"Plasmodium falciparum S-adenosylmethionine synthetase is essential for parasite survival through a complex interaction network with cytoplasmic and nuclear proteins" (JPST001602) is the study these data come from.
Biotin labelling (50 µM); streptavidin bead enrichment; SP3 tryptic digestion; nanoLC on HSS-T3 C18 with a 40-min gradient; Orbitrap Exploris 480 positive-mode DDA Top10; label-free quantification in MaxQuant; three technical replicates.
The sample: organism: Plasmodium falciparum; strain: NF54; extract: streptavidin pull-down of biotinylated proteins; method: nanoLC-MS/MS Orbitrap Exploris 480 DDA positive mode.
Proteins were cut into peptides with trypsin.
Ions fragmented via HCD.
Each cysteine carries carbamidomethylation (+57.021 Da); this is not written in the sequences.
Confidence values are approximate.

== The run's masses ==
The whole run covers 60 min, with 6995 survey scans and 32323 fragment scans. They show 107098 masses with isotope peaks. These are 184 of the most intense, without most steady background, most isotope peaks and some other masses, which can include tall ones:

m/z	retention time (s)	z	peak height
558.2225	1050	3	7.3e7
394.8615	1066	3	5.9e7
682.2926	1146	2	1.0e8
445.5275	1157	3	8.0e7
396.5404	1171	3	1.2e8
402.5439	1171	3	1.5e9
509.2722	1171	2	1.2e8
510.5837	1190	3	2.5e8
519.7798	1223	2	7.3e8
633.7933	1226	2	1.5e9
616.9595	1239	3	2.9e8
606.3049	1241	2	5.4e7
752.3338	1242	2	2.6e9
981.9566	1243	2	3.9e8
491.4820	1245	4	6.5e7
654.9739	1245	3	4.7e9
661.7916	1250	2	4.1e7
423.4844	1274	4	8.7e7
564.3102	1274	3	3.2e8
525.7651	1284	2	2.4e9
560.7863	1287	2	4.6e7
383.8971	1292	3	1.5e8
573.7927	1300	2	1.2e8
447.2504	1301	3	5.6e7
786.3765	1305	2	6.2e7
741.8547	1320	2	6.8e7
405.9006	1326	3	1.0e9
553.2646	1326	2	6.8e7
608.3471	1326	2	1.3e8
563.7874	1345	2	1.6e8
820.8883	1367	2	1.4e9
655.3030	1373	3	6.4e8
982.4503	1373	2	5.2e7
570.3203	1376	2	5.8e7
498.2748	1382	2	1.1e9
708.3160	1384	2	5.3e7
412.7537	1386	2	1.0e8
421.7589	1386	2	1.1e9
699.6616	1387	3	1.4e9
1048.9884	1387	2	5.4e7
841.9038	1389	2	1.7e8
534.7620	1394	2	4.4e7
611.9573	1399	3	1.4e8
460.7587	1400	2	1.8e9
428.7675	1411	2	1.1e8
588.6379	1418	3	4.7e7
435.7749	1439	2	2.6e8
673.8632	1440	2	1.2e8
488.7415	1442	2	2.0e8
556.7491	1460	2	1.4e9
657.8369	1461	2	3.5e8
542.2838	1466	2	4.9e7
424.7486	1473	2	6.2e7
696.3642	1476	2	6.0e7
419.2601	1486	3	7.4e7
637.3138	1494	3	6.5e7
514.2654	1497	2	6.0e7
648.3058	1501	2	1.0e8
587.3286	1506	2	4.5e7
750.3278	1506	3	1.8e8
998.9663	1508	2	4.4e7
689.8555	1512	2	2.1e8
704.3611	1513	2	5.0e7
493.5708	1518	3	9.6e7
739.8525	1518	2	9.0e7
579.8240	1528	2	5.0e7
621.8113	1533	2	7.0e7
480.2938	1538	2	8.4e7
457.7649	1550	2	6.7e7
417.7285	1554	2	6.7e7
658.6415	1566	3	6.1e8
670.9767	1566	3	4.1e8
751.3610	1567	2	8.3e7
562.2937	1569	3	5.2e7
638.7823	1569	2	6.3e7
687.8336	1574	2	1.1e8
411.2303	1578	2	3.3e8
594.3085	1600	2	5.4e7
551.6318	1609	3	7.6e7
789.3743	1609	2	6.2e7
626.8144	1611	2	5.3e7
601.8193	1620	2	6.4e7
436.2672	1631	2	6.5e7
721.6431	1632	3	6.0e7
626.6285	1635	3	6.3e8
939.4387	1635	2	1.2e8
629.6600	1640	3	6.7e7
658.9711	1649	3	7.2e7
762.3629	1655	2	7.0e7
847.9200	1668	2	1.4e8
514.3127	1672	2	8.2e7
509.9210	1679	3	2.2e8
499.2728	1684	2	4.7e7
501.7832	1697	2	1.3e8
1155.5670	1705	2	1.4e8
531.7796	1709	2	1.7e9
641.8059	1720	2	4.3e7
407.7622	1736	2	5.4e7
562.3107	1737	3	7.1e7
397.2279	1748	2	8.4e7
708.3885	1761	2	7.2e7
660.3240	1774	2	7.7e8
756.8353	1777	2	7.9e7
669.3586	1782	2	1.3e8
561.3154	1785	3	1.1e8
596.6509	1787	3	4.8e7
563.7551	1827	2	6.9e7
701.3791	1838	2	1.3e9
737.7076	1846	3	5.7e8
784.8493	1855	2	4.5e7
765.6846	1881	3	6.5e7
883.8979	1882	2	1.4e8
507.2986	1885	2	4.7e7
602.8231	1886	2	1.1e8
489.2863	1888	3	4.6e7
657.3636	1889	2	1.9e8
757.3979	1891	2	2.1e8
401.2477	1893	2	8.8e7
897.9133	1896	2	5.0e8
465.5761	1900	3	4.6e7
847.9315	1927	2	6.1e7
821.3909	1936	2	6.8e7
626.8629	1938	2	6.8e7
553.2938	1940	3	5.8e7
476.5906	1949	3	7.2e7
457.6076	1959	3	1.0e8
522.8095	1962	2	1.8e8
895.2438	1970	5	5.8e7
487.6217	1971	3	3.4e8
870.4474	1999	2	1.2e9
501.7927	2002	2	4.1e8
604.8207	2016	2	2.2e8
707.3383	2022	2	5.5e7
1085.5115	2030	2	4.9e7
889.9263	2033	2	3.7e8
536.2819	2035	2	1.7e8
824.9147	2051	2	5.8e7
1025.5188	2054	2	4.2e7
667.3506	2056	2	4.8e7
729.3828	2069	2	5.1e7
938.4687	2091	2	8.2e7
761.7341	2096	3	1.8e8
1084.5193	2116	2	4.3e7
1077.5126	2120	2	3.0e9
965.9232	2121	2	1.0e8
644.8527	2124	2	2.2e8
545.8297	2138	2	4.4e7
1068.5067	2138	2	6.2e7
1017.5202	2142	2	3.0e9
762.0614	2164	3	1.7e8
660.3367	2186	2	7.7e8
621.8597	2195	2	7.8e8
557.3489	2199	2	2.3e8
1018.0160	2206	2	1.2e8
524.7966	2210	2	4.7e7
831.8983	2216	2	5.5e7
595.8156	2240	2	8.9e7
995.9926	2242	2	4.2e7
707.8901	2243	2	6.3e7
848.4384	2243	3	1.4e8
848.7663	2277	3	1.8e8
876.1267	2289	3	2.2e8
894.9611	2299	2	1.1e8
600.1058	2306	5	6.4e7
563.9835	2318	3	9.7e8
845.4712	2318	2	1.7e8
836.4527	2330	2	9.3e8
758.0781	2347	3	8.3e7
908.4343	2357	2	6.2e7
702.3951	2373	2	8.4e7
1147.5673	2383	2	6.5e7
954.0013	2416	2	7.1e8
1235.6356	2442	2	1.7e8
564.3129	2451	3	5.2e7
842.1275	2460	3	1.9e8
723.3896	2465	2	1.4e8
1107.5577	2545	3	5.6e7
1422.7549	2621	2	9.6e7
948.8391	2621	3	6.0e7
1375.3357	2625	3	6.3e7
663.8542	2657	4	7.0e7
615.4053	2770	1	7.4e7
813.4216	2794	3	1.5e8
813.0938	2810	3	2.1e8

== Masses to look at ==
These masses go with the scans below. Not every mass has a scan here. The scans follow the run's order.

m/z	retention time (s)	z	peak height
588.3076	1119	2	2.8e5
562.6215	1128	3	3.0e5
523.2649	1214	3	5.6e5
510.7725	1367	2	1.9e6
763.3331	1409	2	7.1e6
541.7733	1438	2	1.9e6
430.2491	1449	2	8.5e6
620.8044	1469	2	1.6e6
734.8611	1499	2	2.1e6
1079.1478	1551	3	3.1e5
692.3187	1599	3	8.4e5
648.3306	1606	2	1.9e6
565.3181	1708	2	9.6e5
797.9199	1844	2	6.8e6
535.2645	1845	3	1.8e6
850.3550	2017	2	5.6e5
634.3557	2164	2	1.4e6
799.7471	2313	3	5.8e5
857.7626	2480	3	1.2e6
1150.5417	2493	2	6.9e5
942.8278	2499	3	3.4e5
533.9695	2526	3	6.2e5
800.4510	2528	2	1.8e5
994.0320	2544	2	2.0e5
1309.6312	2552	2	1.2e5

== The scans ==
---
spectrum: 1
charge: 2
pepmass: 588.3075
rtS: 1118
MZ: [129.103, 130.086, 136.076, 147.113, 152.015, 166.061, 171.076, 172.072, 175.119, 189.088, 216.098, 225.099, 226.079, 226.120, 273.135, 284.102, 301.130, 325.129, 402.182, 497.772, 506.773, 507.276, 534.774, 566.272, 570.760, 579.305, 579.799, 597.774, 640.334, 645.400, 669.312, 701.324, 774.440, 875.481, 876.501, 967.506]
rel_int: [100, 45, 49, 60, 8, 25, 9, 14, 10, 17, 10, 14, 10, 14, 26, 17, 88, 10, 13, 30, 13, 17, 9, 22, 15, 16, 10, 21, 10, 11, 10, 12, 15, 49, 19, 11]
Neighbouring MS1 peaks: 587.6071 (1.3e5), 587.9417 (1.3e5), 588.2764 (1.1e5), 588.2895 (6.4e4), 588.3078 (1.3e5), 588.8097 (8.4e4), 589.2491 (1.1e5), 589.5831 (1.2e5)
Explained peaks: 147.113: y1 +K, 645.400: y6, 774.440: y7 +E, 875.481: y8 +T, 506.773: y9++ +H, 301.130: b2 +YH, 402.182: b3 +T, 701.324: b6 +EGI, 129.103: y1-H2O, 130.086: y1-NH3, 497.772: y9-H2O++, 273.135: a2, 579.305: p-H2O++, 579.799: p-NH3++, 216.098: internal-NT, 136.076: imm(Y), 507.276: y9++ isotope
Best candidate: YHTEGINTLK (confidence 0.99)

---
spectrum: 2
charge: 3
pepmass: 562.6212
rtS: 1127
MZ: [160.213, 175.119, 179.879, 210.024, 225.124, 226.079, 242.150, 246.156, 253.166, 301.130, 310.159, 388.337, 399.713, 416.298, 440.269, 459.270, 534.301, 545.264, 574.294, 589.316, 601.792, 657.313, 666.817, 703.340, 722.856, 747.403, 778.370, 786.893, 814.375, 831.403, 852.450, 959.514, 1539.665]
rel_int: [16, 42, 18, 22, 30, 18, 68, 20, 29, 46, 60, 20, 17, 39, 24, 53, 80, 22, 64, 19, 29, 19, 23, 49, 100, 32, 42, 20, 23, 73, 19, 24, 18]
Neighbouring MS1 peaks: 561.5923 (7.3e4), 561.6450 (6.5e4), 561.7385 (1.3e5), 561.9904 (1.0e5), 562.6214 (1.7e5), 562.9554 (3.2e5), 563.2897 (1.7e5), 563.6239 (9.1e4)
Explained peaks: 175.119: y1 +R, 459.270: y4 +GNL, 574.294: y5 +N[Deamidated], 703.340: y6 +E, 831.403: y7 +Q, 601.792: y10++ +NEK, 722.856: y12++ +LE, 786.893: y13++ +Q, 242.150: b2 +LQ, 814.375: y7-NH3, 657.313: y11-H2O++, 778.370: y13-NH3++, 225.124: b2-NH3
Best candidate: LQLENEKQEN[Deamidated]GNLR (confidence 0.99)

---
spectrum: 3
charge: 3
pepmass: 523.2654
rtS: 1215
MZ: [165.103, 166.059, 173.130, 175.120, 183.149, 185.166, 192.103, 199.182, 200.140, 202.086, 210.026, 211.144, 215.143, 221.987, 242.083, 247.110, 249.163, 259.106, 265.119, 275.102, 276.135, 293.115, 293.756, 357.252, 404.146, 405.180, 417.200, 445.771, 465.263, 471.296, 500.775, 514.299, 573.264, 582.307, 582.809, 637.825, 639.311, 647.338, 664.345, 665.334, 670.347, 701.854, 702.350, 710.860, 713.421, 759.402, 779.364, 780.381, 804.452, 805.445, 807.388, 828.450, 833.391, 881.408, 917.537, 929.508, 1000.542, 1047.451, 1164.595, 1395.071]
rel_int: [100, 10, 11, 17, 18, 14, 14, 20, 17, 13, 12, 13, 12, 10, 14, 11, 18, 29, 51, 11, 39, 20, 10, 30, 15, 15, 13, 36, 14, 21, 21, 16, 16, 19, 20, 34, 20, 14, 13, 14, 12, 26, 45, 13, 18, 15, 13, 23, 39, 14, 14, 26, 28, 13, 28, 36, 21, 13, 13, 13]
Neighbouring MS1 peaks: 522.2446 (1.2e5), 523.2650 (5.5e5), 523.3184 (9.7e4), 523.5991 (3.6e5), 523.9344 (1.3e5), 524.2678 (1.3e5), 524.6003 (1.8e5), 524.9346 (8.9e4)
Explained peaks: 357.252: y3 +PLK, 471.296: y4 +N, 713.421: y6 +NK, 828.450: y7 +D, 929.508: y8 +T, 465.263: y8++, 1000.542: y9 +A, 500.775: y9++, 582.307: y10++ +Y, 710.860: y12++ +QE, 276.135: b2 +FQ, 405.180: b3 +E, 637.825: y11-H2O++, 701.854: y12-H2O++, 702.350: y12-NH3++, 259.106: b2-NH3, 582.809: y10++ isotope
Best candidate: FQEYATDNKNPLK (confidence 0.99)

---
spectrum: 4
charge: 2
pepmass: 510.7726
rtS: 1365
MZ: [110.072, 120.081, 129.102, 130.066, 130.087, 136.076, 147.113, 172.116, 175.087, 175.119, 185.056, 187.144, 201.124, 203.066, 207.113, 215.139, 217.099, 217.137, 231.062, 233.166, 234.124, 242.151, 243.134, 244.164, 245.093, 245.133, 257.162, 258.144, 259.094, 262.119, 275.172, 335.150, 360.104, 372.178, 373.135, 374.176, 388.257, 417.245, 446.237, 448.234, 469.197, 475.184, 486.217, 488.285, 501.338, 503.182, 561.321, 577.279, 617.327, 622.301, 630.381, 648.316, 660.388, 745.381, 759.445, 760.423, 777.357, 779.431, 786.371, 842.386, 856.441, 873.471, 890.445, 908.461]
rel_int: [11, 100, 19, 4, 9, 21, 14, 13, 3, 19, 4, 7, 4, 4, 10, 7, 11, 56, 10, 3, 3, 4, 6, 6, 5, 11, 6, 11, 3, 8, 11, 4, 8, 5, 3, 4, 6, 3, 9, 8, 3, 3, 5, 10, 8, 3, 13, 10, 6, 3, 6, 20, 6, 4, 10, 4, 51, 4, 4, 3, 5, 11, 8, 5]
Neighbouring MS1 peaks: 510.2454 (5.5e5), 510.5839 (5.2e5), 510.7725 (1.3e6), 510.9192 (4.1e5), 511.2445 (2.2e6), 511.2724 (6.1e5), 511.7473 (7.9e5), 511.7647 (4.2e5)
Explained peaks: 147.113: y1 +K, 275.172: y2 +Q, 388.257: y3 +I, 501.338: y4 +L, 630.381: y5 +E, 873.471: y7 +NE, 262.119: b2 +FN, 129.102: y1-H2O, 130.087: y1-NH3, 257.162: y2-H2O, 258.144: y2-NH3, 856.441: y7-NH3, 245.093: b2-NH3, 503.182: b4-NH3, 234.124: a2, 372.178: internal-EEL, 373.135: internal-NEE, 486.217: internal-NEEL, 120.081: imm(F)
Best candidate: FNEELIQK (confidence 0.99)
Likely interfering peptide: MIEAMGVDR, 2+, precursor 511.24. Ions: 175.119: y1, 245.133: b2, 374.176: b3, 446.237: y4, 577.279: y5, 648.316: y6, 777.357: y7, 890.445: y8

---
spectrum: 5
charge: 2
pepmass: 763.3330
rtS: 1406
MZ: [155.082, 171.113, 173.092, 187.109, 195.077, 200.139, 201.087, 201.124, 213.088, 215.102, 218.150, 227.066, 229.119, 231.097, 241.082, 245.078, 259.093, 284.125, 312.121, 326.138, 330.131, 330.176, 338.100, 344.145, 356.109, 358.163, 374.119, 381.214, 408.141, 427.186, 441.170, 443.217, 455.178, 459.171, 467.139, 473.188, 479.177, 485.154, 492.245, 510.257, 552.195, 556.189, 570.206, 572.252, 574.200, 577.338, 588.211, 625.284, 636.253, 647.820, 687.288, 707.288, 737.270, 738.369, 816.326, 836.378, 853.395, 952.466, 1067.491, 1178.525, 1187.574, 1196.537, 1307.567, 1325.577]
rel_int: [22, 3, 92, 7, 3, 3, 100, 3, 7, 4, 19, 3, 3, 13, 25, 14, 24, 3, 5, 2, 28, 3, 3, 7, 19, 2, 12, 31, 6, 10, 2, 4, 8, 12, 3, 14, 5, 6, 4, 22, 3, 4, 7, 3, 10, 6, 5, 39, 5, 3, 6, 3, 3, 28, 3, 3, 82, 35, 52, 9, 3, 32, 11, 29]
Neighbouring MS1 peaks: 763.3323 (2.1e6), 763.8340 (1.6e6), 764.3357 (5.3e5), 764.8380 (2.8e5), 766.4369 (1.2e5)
Explained peaks: 218.150: y2 +AK, 381.214: y3 +Y, 510.257: y4 +E, 625.284: y5 +D, 738.369: y6 +I, 853.395: y7 +D, 952.466: y8 +V, 1067.491: y9 +D, 1196.537: y10 +E, 1325.577: y11 +E, 201.087: b2 +AE, 330.131: b3 +E, 459.171: b4 +E, 574.200: b5 +D, 200.139: y2-H2O, 201.124: y2-NH3, 492.245: y4-H2O, 1178.525: y10-H2O, 1307.567: y11-H2O, 312.121: b3-H2O, 556.189: b5-H2O, 173.092: a2, 187.109: internal-DV-CO, 215.102: internal-DV, 227.066: internal-ED-H2O, 229.119: internal-DI, 231.097: internal-EE-CO, 241.082: internal-EE-H2O, 245.078: internal-ED, 259.093: internal-EE, 326.138: internal-EDV-H2O, 344.145: internal-EDV, 356.109: internal-EED-H2O, 358.163: internal-IDE, 374.119: internal-EED, 408.141: internal-DEY, 443.217: internal-DVDI, 473.188: internal-EEDV, 479.177: internal-DEYA
Best candidate: AEEEDVDIDEYAK (confidence 0.99)

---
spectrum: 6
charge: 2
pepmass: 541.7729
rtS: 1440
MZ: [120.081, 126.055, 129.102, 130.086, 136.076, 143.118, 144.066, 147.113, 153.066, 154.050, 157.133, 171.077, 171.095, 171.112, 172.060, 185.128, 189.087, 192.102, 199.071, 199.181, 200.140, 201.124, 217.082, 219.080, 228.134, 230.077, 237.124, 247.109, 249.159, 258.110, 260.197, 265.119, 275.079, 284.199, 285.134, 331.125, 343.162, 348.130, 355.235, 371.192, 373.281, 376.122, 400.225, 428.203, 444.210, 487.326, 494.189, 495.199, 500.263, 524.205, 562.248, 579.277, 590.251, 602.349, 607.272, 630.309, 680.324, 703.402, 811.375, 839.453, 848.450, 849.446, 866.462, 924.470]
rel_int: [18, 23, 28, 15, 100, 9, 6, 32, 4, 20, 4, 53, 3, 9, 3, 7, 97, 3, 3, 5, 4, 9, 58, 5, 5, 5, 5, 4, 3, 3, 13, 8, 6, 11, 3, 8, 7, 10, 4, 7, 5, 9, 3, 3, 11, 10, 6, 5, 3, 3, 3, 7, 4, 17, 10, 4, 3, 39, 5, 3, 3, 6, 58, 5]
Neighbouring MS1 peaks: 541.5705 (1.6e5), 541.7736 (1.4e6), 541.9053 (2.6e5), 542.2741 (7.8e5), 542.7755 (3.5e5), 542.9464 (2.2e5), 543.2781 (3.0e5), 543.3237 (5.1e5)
Explained peaks: 147.113: y1 +K, 260.197: y2 +L, 373.281: y3 +L, 487.326: y4 +N, 602.349: y5 +D, 703.402: y6 +T, 866.462: y7 +Y, 217.082: b2 +SE, 129.102: y1-H2O, 130.086: y1-NH3, 848.450: y7-H2O, 199.071: b2-H2O, 189.087: a2, 200.140: internal-NL-CO, 228.134: internal-NL, 230.077: internal-DN, 237.124: internal-YT-CO, 247.109: internal-YT-H2O, 265.119: internal-YT, 331.125: internal-TDN, 343.162: internal-DNL, 444.210: internal-TDNL, 494.189: internal-YTDN, 136.076: imm(Y)
Best candidate: SEYTDNLLK (confidence 0.99)

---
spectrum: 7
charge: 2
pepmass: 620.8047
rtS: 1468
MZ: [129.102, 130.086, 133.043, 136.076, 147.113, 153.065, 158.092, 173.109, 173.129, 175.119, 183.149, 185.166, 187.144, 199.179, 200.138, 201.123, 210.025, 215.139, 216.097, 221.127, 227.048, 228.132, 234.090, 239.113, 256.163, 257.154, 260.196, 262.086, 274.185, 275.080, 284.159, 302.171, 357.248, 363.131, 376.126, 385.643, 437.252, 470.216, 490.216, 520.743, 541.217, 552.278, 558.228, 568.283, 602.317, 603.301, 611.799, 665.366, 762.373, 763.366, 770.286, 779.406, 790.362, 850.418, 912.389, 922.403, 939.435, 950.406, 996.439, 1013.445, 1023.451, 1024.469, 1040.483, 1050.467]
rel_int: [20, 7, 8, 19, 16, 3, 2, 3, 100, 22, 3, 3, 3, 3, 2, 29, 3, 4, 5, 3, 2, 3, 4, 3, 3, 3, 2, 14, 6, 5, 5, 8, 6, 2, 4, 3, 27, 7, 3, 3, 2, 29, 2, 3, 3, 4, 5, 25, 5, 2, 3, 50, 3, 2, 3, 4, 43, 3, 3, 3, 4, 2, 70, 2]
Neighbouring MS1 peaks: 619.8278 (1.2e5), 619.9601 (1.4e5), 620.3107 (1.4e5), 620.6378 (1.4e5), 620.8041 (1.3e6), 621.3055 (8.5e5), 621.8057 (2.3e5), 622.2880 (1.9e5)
Explained peaks: 175.119: y1 +R, 274.185: y2 +V, 437.252: y3 +Y, 552.278: y4 +D, 665.366: y5 +I, 779.406: y6 +N, 939.435: y7 +C, 1040.483: y8 +T, 520.743: y8++, 201.123: b2 +SL, 302.171: b3 +T, 158.092: y1-NH3, 762.373: y6-NH3, 922.403: y7-NH3, 1023.451: y8-NH3, 568.283: y9-H2O++, 284.159: b3-H2O, 173.129: a2, 611.799: p-H2O++, 187.144: internal-LT-CO, 215.139: internal-LT, 234.090: internal-TC-CO, 262.086: internal-TC, 275.080: internal-CN, 376.126: internal-TCN, 133.043: imm(C(cam)), 136.076: imm(Y)
Best candidate: SLTCNIDYVR (confidence 0.99)

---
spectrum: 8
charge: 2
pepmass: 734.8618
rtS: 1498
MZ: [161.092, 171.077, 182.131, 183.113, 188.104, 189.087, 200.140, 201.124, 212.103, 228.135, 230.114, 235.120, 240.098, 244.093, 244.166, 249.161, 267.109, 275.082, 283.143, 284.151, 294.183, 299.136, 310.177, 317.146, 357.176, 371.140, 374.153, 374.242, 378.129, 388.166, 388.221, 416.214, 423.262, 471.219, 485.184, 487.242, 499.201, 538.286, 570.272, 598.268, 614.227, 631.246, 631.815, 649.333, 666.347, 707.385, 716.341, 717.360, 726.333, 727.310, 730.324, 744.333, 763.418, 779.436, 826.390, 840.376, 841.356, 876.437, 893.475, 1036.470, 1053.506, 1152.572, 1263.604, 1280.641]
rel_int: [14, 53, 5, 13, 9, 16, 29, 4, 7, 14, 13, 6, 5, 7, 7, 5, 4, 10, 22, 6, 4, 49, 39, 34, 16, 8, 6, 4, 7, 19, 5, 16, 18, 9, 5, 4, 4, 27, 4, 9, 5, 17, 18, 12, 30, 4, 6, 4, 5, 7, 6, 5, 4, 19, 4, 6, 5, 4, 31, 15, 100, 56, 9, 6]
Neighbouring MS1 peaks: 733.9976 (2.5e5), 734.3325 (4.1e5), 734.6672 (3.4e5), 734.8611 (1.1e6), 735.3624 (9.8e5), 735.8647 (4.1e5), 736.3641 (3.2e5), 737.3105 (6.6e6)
Explained peaks: 310.177: y2 +YK, 423.262: y3 +I, 538.286: y4 +D, 666.347: y5 +Q, 779.436: y6 +I, 893.475: y7 +N, 1053.506: y8 +C, 1152.572: y9 +V, 1280.641: y10 +Q, 189.087: b2 +ST, 317.146: b3 +Q, 416.214: b4 +V, 1036.470: y8-NH3, 1263.604: y10-NH3, 631.815: y10-H2O++, 171.077: b2-H2O, 299.136: b3-H2O, 161.092: a2, 388.221: a4, 200.140: internal-QV-CO, 212.103: internal-TQ-H2O, 228.135: internal-QV, 230.114: internal-TQ, 244.093: internal-QD, 275.082: internal-CN, 357.176: internal-IQD, 374.153: internal-VCN, 388.166: internal-QVC, 471.219: internal-NIQD
Best candidate: STQVCNIQDIYK (confidence 0.99)

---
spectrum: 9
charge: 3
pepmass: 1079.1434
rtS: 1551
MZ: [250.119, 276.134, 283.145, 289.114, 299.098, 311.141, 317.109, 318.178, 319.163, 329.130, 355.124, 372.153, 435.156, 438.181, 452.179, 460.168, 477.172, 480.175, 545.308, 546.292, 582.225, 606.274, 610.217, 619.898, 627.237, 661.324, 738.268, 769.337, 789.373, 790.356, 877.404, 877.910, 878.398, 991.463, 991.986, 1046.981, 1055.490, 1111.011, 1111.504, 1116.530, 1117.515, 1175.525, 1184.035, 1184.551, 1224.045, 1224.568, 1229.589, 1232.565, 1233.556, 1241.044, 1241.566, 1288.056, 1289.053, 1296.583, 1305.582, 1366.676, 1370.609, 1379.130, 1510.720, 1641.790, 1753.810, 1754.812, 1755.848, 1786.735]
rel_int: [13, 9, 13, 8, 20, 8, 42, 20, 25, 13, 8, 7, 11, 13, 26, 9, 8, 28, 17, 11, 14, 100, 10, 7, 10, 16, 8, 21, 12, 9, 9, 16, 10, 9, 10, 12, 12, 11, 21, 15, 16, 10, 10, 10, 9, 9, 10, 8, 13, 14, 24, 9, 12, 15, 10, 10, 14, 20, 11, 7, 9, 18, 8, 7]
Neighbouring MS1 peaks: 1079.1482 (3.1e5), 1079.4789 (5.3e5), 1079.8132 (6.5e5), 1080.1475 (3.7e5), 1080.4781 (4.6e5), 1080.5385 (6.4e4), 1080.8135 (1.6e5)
Explained peaks: 318.178: y3 +NGK, 545.308: y5 +NI, 789.373: y7 +ED, 1116.530: y10 +NNV, 1229.589: y11 +I, 1366.676: y12 +H, 1510.720: y14 +SG, 1753.810: y16 +NE, 877.404: y16++, 1055.490: y19++ +ENI, 1184.035: y21++ +EQ, 1241.044: y22++ +N, 317.109: b3 +DSN, 480.175: b4 +Y, 627.237: b5 +F, 1224.045: b21++, 1046.981: y19-NH3++, 1111.011: y20-NH3++, 1175.525: y21-NH3++, 1232.565: y22-NH3++, 1296.583: y23-NH3++, 299.098: b3-H2O, 610.217: b5-NH3, 738.268: b6-NH3, 289.114: a3, 452.179: a4, 372.153: internal-QNE, 877.910: y16++ isotope, 1111.504: y20-NH3++ isotope, 1754.812: y16 isotope
Best candidate: DSNYFQNEQENINESGHINNVEDNINGK (confidence 0.99)

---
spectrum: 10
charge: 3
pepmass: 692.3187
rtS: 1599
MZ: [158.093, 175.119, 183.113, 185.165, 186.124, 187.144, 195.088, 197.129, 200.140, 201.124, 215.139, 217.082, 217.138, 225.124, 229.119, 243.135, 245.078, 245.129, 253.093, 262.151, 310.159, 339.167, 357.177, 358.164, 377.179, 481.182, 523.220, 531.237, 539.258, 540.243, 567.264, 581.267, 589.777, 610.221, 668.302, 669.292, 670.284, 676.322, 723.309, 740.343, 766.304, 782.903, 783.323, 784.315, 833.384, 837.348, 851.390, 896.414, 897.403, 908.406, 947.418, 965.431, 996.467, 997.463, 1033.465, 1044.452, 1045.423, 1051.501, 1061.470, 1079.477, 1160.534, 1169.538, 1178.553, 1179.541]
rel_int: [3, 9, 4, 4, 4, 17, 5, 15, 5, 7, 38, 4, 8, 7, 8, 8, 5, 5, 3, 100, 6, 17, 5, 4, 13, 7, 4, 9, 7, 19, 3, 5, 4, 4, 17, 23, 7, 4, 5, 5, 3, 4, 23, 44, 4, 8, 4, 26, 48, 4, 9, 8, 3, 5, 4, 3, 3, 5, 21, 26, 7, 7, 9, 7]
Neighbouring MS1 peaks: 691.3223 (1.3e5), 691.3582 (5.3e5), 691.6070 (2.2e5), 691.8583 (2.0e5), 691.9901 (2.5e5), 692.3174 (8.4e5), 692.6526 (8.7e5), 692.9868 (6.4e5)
Explained peaks: 175.119: y1 +R, 262.151: y2 +S, 377.179: y3 +N[Deamidated], 540.243: y4 +Y, 669.292: y5 +E, 784.315: y6 +D, 897.403: y7 +L, 996.467: y8 +V, 243.135: b2 +EL, 357.177: b3 +N, 851.390: b7, 965.431: b8 +N, 1079.477: b9 +N, 1178.553: b10 +V, 589.777: b10++, 158.093: y1-NH3, 523.220: y4-NH3, 766.304: y6-H2O, 908.406: y15-NH3++, 225.124: b2-H2O, 339.167: b3-H2O, 833.384: b7-H2O, 947.418: b8-H2O, 1061.470: b9-H2O, 531.237: b9-H2O++, 1160.534: b10-H2O, 581.267: b10-NH3++, 215.139: a2, 201.124: internal-LD-CO, 217.082: internal-DE-CO, 229.119: internal-LD, 245.078: internal-DE, 253.093: internal-HD, 358.164: internal-LDE, 481.182: internal-HDNN
Best candidate: ELNLEHDNNVLDEYN[Deamidated]SR (confidence 0.99)

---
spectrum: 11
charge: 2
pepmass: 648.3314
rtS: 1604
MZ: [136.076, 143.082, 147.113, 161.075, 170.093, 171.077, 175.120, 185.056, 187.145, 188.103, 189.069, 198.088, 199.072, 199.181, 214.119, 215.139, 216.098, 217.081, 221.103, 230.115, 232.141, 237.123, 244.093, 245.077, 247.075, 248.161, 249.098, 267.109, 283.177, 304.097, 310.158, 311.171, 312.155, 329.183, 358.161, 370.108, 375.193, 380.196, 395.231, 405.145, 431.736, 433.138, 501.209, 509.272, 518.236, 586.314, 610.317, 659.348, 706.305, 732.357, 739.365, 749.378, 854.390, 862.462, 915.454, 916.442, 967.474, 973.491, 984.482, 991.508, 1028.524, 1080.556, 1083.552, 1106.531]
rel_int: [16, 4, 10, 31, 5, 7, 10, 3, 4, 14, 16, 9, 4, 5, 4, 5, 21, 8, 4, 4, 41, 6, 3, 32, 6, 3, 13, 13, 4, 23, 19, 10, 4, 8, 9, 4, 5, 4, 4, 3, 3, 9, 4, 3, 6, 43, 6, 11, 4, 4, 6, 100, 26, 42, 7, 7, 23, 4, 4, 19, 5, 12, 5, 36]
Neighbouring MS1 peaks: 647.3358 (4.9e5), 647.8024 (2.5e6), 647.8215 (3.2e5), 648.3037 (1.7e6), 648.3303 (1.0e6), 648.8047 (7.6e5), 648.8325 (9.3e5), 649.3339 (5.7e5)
Explained peaks: 147.113: y1 +K, 248.161: y2 +T, 395.231: y3 +F, 509.272: y4 +N, 610.317: y5 +T, 739.365: y6 +E, 854.390: y7 +D, 967.474: y8 +I, 1080.556: y9 +L, 216.098: b2 +NT, 329.183: b3 +L, 198.088: b2-H2O, 199.072: b2-NH3, 311.171: b3-H2O, 312.155: b3-NH3, 188.103: a2, 358.161: internal-IDE
Best candidate: NTLIDETNFTK (confidence 0.99)

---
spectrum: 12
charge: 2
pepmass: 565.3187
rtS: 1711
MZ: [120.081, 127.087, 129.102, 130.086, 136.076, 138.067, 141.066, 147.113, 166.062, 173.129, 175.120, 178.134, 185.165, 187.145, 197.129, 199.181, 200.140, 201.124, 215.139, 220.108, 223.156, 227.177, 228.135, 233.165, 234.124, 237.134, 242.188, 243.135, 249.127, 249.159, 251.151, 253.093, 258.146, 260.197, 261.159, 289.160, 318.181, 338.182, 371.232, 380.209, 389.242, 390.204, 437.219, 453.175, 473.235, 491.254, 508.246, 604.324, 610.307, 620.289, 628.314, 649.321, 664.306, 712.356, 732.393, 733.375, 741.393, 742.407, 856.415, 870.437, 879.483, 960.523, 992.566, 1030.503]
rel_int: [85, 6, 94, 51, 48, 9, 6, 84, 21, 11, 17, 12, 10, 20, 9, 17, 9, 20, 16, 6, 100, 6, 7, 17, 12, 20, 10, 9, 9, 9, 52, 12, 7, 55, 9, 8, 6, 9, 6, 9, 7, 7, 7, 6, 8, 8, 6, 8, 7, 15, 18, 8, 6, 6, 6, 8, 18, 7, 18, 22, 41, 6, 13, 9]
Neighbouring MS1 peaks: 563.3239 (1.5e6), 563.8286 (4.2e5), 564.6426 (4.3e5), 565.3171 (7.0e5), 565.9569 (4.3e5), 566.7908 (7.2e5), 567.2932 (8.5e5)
Explained peaks: 147.113: y1 +K, 260.197: y2 +I, 389.242: y3 +E, 879.483: y7, 992.566: y8 +I, 251.151: b2 +HI, 628.314: b5 +FTE, 741.393: b6 +L, 870.437: b7 +E, 129.102: y1-H2O, 130.086: y1-NH3, 242.188: y2-H2O, 371.232: y3-H2O, 380.209: b3-H2O, 223.156: a2, 215.139: internal-EL-CO, 233.165: internal-IF-CO, 243.135: internal-EL, 261.159: internal-IF, 491.254: internal-IFTE, 120.081: imm(F)
Best candidate: HIFTELEIK (confidence 0.99)

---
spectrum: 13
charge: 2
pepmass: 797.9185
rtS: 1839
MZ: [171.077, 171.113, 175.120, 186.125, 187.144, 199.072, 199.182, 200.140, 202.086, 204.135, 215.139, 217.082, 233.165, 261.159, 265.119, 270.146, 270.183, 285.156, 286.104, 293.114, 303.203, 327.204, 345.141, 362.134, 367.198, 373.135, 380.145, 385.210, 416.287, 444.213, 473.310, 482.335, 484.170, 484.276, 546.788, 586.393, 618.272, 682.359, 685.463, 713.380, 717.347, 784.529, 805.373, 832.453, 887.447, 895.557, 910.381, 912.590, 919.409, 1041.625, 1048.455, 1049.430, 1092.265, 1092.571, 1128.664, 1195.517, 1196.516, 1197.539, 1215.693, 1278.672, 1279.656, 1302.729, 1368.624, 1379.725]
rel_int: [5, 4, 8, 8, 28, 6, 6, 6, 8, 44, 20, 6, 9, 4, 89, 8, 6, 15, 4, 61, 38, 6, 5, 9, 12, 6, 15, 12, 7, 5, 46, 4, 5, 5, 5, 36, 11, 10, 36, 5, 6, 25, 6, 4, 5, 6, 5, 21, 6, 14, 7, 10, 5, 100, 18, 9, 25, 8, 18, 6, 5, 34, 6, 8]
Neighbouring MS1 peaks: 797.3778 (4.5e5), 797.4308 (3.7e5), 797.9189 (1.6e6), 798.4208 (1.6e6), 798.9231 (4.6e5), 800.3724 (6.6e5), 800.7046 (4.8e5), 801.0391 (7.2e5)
Explained peaks: 204.135: y2 +GK, 303.203: y3 +V, 416.287: y4 +I, 473.310: y5 +G, 586.393: y6 +I, 685.463: y7 +V, 784.529: y8 +V, 912.590: y9 +Q, 1041.625: y10 +E, 1128.664: y11 +S, 1215.693: y12 +S, 1302.729: y13 +S, 293.114: b2 +YE, 380.145: b3 +S, 910.381: b8, 186.125: y2-H2O, 895.557: y9-NH3, 362.134: b3-H2O, 265.119: a2, 171.113: internal-IG, 199.072: internal-ES-H2O, 217.082: internal-ES, 270.183: internal-VIG, 327.204: internal-QVV, 345.141: internal-SEQ, 444.213: internal-SEQV
Best candidate: YESSSEQVVIGIVGK (confidence 0.99)

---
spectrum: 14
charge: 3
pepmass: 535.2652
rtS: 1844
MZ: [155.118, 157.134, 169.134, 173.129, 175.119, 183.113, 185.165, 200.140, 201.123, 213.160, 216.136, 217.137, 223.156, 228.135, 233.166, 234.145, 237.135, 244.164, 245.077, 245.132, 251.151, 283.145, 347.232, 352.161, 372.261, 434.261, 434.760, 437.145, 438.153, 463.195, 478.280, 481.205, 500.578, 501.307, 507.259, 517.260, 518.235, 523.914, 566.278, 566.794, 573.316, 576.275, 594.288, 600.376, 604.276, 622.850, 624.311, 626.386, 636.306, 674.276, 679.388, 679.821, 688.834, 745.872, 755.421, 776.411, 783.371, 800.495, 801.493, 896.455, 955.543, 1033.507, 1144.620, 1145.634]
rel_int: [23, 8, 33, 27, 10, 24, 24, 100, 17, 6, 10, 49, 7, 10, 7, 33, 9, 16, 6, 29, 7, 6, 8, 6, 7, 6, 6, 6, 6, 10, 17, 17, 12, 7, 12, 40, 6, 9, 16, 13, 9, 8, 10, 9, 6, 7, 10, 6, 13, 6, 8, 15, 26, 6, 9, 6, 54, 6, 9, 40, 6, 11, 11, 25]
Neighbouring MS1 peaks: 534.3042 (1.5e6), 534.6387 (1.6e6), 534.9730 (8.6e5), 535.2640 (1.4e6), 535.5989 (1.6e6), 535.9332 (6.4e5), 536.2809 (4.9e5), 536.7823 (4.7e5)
Explained peaks: 234.145: y2 +SK, 347.232: y3 +I, 507.259: y4 +C, 636.306: y5 +E, 783.371: y6 +F, 896.455: y7 +I, 1033.507: y8 +H, 517.260: y8++, 566.794: y9++ +V, 624.311: y10++ +D, 688.834: y11++ +E, 228.135: b2 +NI, 216.136: y2-H2O, 245.132: y4-H2O++, 679.821: y11-H2O++, 200.140: a2, 173.129: internal-IS-CO, 183.113: internal-IS-H2O, 201.123: internal-IS, 223.156: internal-HI-CO, 237.135: internal-VH, 245.077: internal-ED, 251.151: internal-HI, 352.161: internal-DVH, 481.205: internal-EDVH
Best candidate: NIEDVHIFECISK (confidence 0.99)
Likely interfering peptide: IMLVGSAESLVEKPK, 3+, precursor 534.31. Ions: 244.164: y2, 372.261: y3, 501.307: y4, 600.376: y5, 1144.620: y11

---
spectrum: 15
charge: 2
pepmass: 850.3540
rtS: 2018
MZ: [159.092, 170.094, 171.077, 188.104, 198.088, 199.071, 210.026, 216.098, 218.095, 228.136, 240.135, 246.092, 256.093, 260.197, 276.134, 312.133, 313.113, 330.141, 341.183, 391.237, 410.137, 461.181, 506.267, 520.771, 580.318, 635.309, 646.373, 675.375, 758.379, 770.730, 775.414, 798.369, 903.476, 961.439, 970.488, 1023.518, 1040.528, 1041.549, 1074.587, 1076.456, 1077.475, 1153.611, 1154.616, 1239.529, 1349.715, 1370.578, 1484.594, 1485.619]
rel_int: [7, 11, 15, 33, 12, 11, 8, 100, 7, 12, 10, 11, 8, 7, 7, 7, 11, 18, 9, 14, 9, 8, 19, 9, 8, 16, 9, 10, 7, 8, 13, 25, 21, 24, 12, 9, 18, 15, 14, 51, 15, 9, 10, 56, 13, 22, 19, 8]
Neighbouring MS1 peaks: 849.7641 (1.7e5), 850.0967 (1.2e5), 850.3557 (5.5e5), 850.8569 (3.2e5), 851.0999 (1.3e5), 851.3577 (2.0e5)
Explained peaks: 260.197: y2 +LK, 391.237: y3 +M, 506.267: y4 +D, 635.309: y5 +E, 798.369: y6 +Y, 961.439: y7 +Y, 1076.456: y8 +D, 1239.529: y9 +Y, 1370.578: y10 +M, 1484.594: y11 +N, 216.098: b2 +NT, 330.141: b3 +N, 461.181: b4 +M, 198.088: b2-H2O, 199.071: b2-NH3, 312.133: b3-H2O, 313.113: b3-NH3, 188.104: a2, 218.095: internal-NM-CO, 246.092: internal-NM, 410.137: internal-MYD
Best candidate: NTNMYDYYEDMLK (confidence 0.99)

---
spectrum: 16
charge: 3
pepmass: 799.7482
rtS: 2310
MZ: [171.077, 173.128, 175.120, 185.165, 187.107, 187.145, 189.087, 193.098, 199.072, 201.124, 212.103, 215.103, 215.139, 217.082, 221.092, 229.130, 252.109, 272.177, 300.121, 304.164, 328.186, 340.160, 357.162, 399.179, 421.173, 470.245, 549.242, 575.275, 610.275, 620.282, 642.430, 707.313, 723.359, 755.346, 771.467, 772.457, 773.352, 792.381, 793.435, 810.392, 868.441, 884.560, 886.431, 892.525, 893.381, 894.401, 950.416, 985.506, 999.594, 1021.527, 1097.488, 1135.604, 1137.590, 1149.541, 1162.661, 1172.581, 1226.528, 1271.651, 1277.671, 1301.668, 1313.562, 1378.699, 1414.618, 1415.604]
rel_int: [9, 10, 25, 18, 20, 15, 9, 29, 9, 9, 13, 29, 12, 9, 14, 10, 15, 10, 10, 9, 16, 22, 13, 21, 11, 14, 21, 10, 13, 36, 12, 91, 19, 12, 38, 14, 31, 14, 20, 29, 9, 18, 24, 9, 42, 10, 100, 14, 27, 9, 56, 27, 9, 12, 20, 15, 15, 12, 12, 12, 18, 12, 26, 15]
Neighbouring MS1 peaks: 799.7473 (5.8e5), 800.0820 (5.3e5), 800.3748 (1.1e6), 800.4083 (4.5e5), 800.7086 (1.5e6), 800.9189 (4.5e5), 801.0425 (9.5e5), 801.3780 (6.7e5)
Explained peaks: 187.145: y3++ +IIK, 892.525: y7, 1135.604: y9 +NE, 252.109: b2 +HN, 399.179: b3 +F, 610.275: b5 +PN, 723.359: b6 +I, 810.392: b7 +S, 1149.541: b10 +PNQ, 575.275: b10++, 792.381: b7-H2O
Best candidate: HNFPNISPNQINEVYEQIIK (confidence 0.99)
Likely interfering peptide: ITDSPCVLVTSEFGWSANMER, 3+, precursor 800.37. Ions: 175.120: y1, 215.139: b2, 304.164: y2, 620.282: y5, 707.313: y6, 773.352: b7, 886.431: b8, 950.416: y8, 985.506: b9, 1097.488: y9, 1226.528: y10, 1313.562: y11, 1414.618: y12

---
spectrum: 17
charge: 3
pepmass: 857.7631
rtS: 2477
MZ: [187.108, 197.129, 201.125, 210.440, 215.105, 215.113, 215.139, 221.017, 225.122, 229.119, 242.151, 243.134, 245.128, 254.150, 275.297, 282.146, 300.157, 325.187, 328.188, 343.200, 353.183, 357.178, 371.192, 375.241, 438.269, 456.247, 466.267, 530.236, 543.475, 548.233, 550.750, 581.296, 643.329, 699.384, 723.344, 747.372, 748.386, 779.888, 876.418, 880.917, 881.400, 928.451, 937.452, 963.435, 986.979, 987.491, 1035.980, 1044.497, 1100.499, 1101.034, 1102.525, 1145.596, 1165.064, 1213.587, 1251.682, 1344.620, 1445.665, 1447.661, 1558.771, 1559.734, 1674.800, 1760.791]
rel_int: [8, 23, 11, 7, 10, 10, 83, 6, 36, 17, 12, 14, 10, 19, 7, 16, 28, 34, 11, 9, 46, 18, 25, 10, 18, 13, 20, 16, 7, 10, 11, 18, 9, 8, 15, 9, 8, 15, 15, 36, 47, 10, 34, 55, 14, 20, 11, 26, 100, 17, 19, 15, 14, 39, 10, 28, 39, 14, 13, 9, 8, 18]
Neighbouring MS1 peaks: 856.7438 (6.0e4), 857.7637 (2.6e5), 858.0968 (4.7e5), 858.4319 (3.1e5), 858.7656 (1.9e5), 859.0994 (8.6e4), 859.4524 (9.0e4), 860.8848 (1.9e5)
Explained peaks: 375.241: y3 +ISR, 747.372: y6 +NEE, 876.418: y7 +E, 963.435: y8 +S, 1100.499: y9 +H, 550.750: y9++, 1213.587: y10 +I, 1344.620: y11 +M, 1445.665: y12 +T, 723.344: y12++, 1558.771: y13 +I, 779.888: y13++, 1760.791: y15 +SD, 880.917: y15++, 937.452: y16++ +I, 986.979: y17++ +V, 1044.497: y18++ +D, 1101.034: y19++ +I, 1165.064: y21++ +GA, 243.134: b2 +EL, 300.157: b3 +G, 371.192: b4 +A, 245.128: y2-NH3, 928.451: y16-H2O++, 1035.980: y18-NH3++, 225.122: b2-H2O, 282.146: b3-H2O, 353.183: b4-H2O, 466.267: b5-H2O, 581.296: b6-H2O, 215.139: a2, 343.200: a4, 187.108: internal-DV-CO, 201.125: internal-IS, 215.105: internal-DV, 229.119: internal-ID, 242.151: internal-LGA, 328.188: internal-IDV, 357.178: internal-GAID
Best candidate: ELGAIDVISDITMIHSENEEISR (confidence 0.99)

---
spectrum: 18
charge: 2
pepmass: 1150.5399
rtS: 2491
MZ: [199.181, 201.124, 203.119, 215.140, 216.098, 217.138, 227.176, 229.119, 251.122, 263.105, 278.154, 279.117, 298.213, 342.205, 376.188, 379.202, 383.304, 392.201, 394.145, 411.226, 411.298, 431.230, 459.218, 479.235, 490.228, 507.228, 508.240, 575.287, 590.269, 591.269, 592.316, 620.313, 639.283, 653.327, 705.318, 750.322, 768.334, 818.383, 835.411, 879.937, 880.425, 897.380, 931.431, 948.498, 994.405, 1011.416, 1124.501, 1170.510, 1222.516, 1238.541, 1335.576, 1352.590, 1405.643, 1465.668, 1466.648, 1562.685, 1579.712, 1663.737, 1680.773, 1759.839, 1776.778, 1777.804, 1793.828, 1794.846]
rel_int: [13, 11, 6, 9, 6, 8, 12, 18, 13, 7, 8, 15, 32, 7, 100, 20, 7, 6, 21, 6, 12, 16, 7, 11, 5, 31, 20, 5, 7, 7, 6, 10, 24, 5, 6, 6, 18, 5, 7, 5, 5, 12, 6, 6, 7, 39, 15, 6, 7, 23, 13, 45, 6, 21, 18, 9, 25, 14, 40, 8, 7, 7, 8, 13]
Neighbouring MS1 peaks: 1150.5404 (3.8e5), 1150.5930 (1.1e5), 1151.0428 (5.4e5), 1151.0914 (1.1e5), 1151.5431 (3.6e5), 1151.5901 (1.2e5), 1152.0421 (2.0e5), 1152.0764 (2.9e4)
Explained peaks: 278.154: y2 +MK, 379.202: y3 +T, 508.240: y4 +E, 639.283: y5 +M, 768.334: y6 +E, 897.380: y7 +E, 1011.416: y8 +N, 1124.501: y9 +I, 1238.541: y10 +N, 1352.590: y11 +N, 1465.668: y12 +L, 1579.712: y13 +N, 1680.773: y14 +T, 1793.828: y15 +I, 229.119: b2 +LD, 376.188: b3 +F, 507.228: b4 +M, 620.313: b5 +I, 835.411: b7 +TN, 948.498: b8 +L, 490.228: y4-H2O, 750.322: y6-H2O, 1335.576: y11-NH3, 1562.685: y13-NH3, 1663.737: y14-NH3, 818.383: b7-NH3, 201.124: a2, 479.235: a4, 592.316: a5, 215.140: internal-IT, 216.098: internal-TN, 251.122: internal-FM-CO, 263.105: internal-DF, 279.117: internal-FM, 392.201: internal-FMI, 394.145: internal-DFM, 1794.846: y15 isotope
Best candidate: LDFMITNLNNINEEMETMK (confidence 0.99)

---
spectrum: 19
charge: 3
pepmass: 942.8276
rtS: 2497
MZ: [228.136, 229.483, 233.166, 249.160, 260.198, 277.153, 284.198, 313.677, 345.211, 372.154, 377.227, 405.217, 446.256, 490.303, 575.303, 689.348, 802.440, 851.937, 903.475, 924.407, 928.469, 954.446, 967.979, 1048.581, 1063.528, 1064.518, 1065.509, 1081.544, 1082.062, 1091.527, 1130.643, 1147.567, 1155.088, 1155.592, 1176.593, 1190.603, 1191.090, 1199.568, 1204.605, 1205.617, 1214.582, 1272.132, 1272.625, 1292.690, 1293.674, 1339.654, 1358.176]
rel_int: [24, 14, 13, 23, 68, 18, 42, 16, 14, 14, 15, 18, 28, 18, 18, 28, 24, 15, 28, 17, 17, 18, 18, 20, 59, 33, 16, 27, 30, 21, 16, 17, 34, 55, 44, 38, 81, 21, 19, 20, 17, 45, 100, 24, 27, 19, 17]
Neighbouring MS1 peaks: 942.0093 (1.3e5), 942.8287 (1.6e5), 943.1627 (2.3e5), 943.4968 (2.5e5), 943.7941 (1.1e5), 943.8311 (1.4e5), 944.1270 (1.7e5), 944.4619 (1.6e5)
Explained peaks: 260.198: y2 +LK, 446.256: y4 +AD, 575.303: y5 +E, 689.348: y6 +N, 802.440: y7 +L, 903.475: y8 +T, 1063.528: y9 +C, 1176.593: y10 +L, 1339.654: y11 +Y, 967.979: y16++, 1081.544: y18++ +NI, 1155.088: y19++ +F, 1190.603: y20++ +A, 1272.132: y21++ +Y, 284.198: b3 +LGI, 1048.581: b9, 1191.090: b20++, 228.136: internal-NI, 249.160: internal-IY-CO, 277.153: internal-IY, 1155.592: y19++ isotope, 1272.625: y21++ isotope
Best candidate: LGIYAFNIRPNDLYLCTLNEADLK (confidence 0.99)

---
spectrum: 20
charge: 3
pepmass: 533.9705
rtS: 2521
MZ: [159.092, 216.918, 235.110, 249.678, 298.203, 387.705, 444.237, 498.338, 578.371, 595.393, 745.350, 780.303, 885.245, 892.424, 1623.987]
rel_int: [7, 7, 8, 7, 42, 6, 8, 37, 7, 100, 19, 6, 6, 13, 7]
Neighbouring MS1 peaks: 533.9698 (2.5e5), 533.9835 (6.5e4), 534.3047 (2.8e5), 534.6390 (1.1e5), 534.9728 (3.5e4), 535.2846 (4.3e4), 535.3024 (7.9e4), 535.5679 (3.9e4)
Explained peaks: 498.338: y4, 249.678: y4++, 595.393: y5 +P, 298.203: y5++, 444.237: b4, 745.350: b6 +WD, 892.424: b7 +F, 578.371: y5-NH3, 159.092: imm(W)
Best candidate: SKEVWDFLPPIIR (confidence 0.90)

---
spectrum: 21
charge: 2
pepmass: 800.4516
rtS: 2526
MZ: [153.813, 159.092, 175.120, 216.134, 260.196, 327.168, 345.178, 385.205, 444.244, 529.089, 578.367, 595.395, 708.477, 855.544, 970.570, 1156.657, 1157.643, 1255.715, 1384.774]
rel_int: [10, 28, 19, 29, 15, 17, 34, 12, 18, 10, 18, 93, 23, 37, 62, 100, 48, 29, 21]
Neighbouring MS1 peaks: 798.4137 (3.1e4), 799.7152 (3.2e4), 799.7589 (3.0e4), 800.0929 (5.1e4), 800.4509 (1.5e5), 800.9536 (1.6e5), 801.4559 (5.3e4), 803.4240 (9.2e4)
Explained peaks: 175.120: y1 +R, 595.395: y5, 708.477: y6 +L, 855.544: y7 +F, 970.570: y8 +D, 1156.657: y9 +W, 1255.715: y10 +V, 1384.774: y11 +E, 216.134: b2 +SK, 345.178: b3 +E, 444.244: b4 +V, 578.367: y5-NH3, 327.168: b3-H2O, 159.092: imm(W)
Best candidate: SKEVWDFLPPIIR (confidence 0.99)

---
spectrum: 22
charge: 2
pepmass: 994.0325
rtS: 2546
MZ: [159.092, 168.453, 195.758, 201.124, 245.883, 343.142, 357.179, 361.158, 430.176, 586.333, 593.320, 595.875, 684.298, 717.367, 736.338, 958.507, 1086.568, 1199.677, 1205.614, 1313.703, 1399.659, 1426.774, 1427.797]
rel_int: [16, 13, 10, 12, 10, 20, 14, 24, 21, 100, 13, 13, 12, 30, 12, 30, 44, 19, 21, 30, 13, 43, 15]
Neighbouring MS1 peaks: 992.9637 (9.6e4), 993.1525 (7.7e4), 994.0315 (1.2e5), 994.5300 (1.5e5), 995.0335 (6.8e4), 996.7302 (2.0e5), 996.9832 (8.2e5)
Explained peaks: 586.333: y5, 717.367: y6 +M, 958.507: y8 +QL, 1086.568: y9 +Q, 1199.677: y10 +L, 1313.703: y11 +N, 1426.774: y12 +I, 201.124: b2 +SI, 361.158: b3 +C, 343.142: b3-H2O, 430.176: b4-H2O
Best candidate: SICSIINLQQLMPVNTR (confidence 0.99)

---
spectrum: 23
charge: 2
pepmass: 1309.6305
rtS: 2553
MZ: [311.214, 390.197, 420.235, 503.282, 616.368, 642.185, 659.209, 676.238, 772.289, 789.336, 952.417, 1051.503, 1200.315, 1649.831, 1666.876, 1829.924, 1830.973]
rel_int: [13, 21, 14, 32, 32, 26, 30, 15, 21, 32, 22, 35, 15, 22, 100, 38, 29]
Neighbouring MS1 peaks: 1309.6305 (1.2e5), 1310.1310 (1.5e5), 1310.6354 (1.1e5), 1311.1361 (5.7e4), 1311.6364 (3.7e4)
Explained peaks: 390.197: y3 +NEK, 503.282: y4 +L, 616.368: y5 +I, 1666.876: y14, 1829.924: y15 +Y, 676.238: b6, 1649.831: y14-NH3, 659.209: b6-NH3, 772.289: b7-NH3
Best candidate: SDMNNNIYPNTFDTYLVILNEK (confidence 0.90)

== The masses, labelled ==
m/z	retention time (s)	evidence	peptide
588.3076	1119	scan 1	YHTEGINTLK
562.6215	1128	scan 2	LQLENEKQEN[Deamidated]GNLR
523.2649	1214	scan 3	FQEYATDNKNPLK
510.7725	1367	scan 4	FNEELIQK
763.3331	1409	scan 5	AEEEDVDIDEYAK
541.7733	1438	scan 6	SEYTDNLLK
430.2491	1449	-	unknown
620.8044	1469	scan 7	SLTCNIDYVR
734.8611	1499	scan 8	STQVCNIQDIYK
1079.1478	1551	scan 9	DSNYFQNEQENINESGHINNVEDNINGK
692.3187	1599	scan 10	ELNLEHDNNVLDEYN[Deamidated]SR
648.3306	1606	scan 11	NTLIDETNFTK
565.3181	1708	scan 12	HIFTELEIK
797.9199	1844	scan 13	YESSSEQVVIGIVGK
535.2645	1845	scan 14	NIEDVHIFECISK
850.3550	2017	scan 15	NTNMYDYYEDMLK
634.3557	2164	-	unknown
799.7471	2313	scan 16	HNFPNISPNQINEVYEQIIK
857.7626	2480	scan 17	ELGAIDVISDITMIHSENEEISR
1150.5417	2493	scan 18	LDFMITNLNNINEEMETMK
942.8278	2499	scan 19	LGIYAFNIRPNDLYLCTLNEADLK
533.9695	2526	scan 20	SKEVWDFLPPIIR
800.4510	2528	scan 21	SKEVWDFLPPIIR
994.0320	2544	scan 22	SICSIINLQQLMPVNTR
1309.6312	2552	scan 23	SDMNNNIYPNTFDTYLVILNEK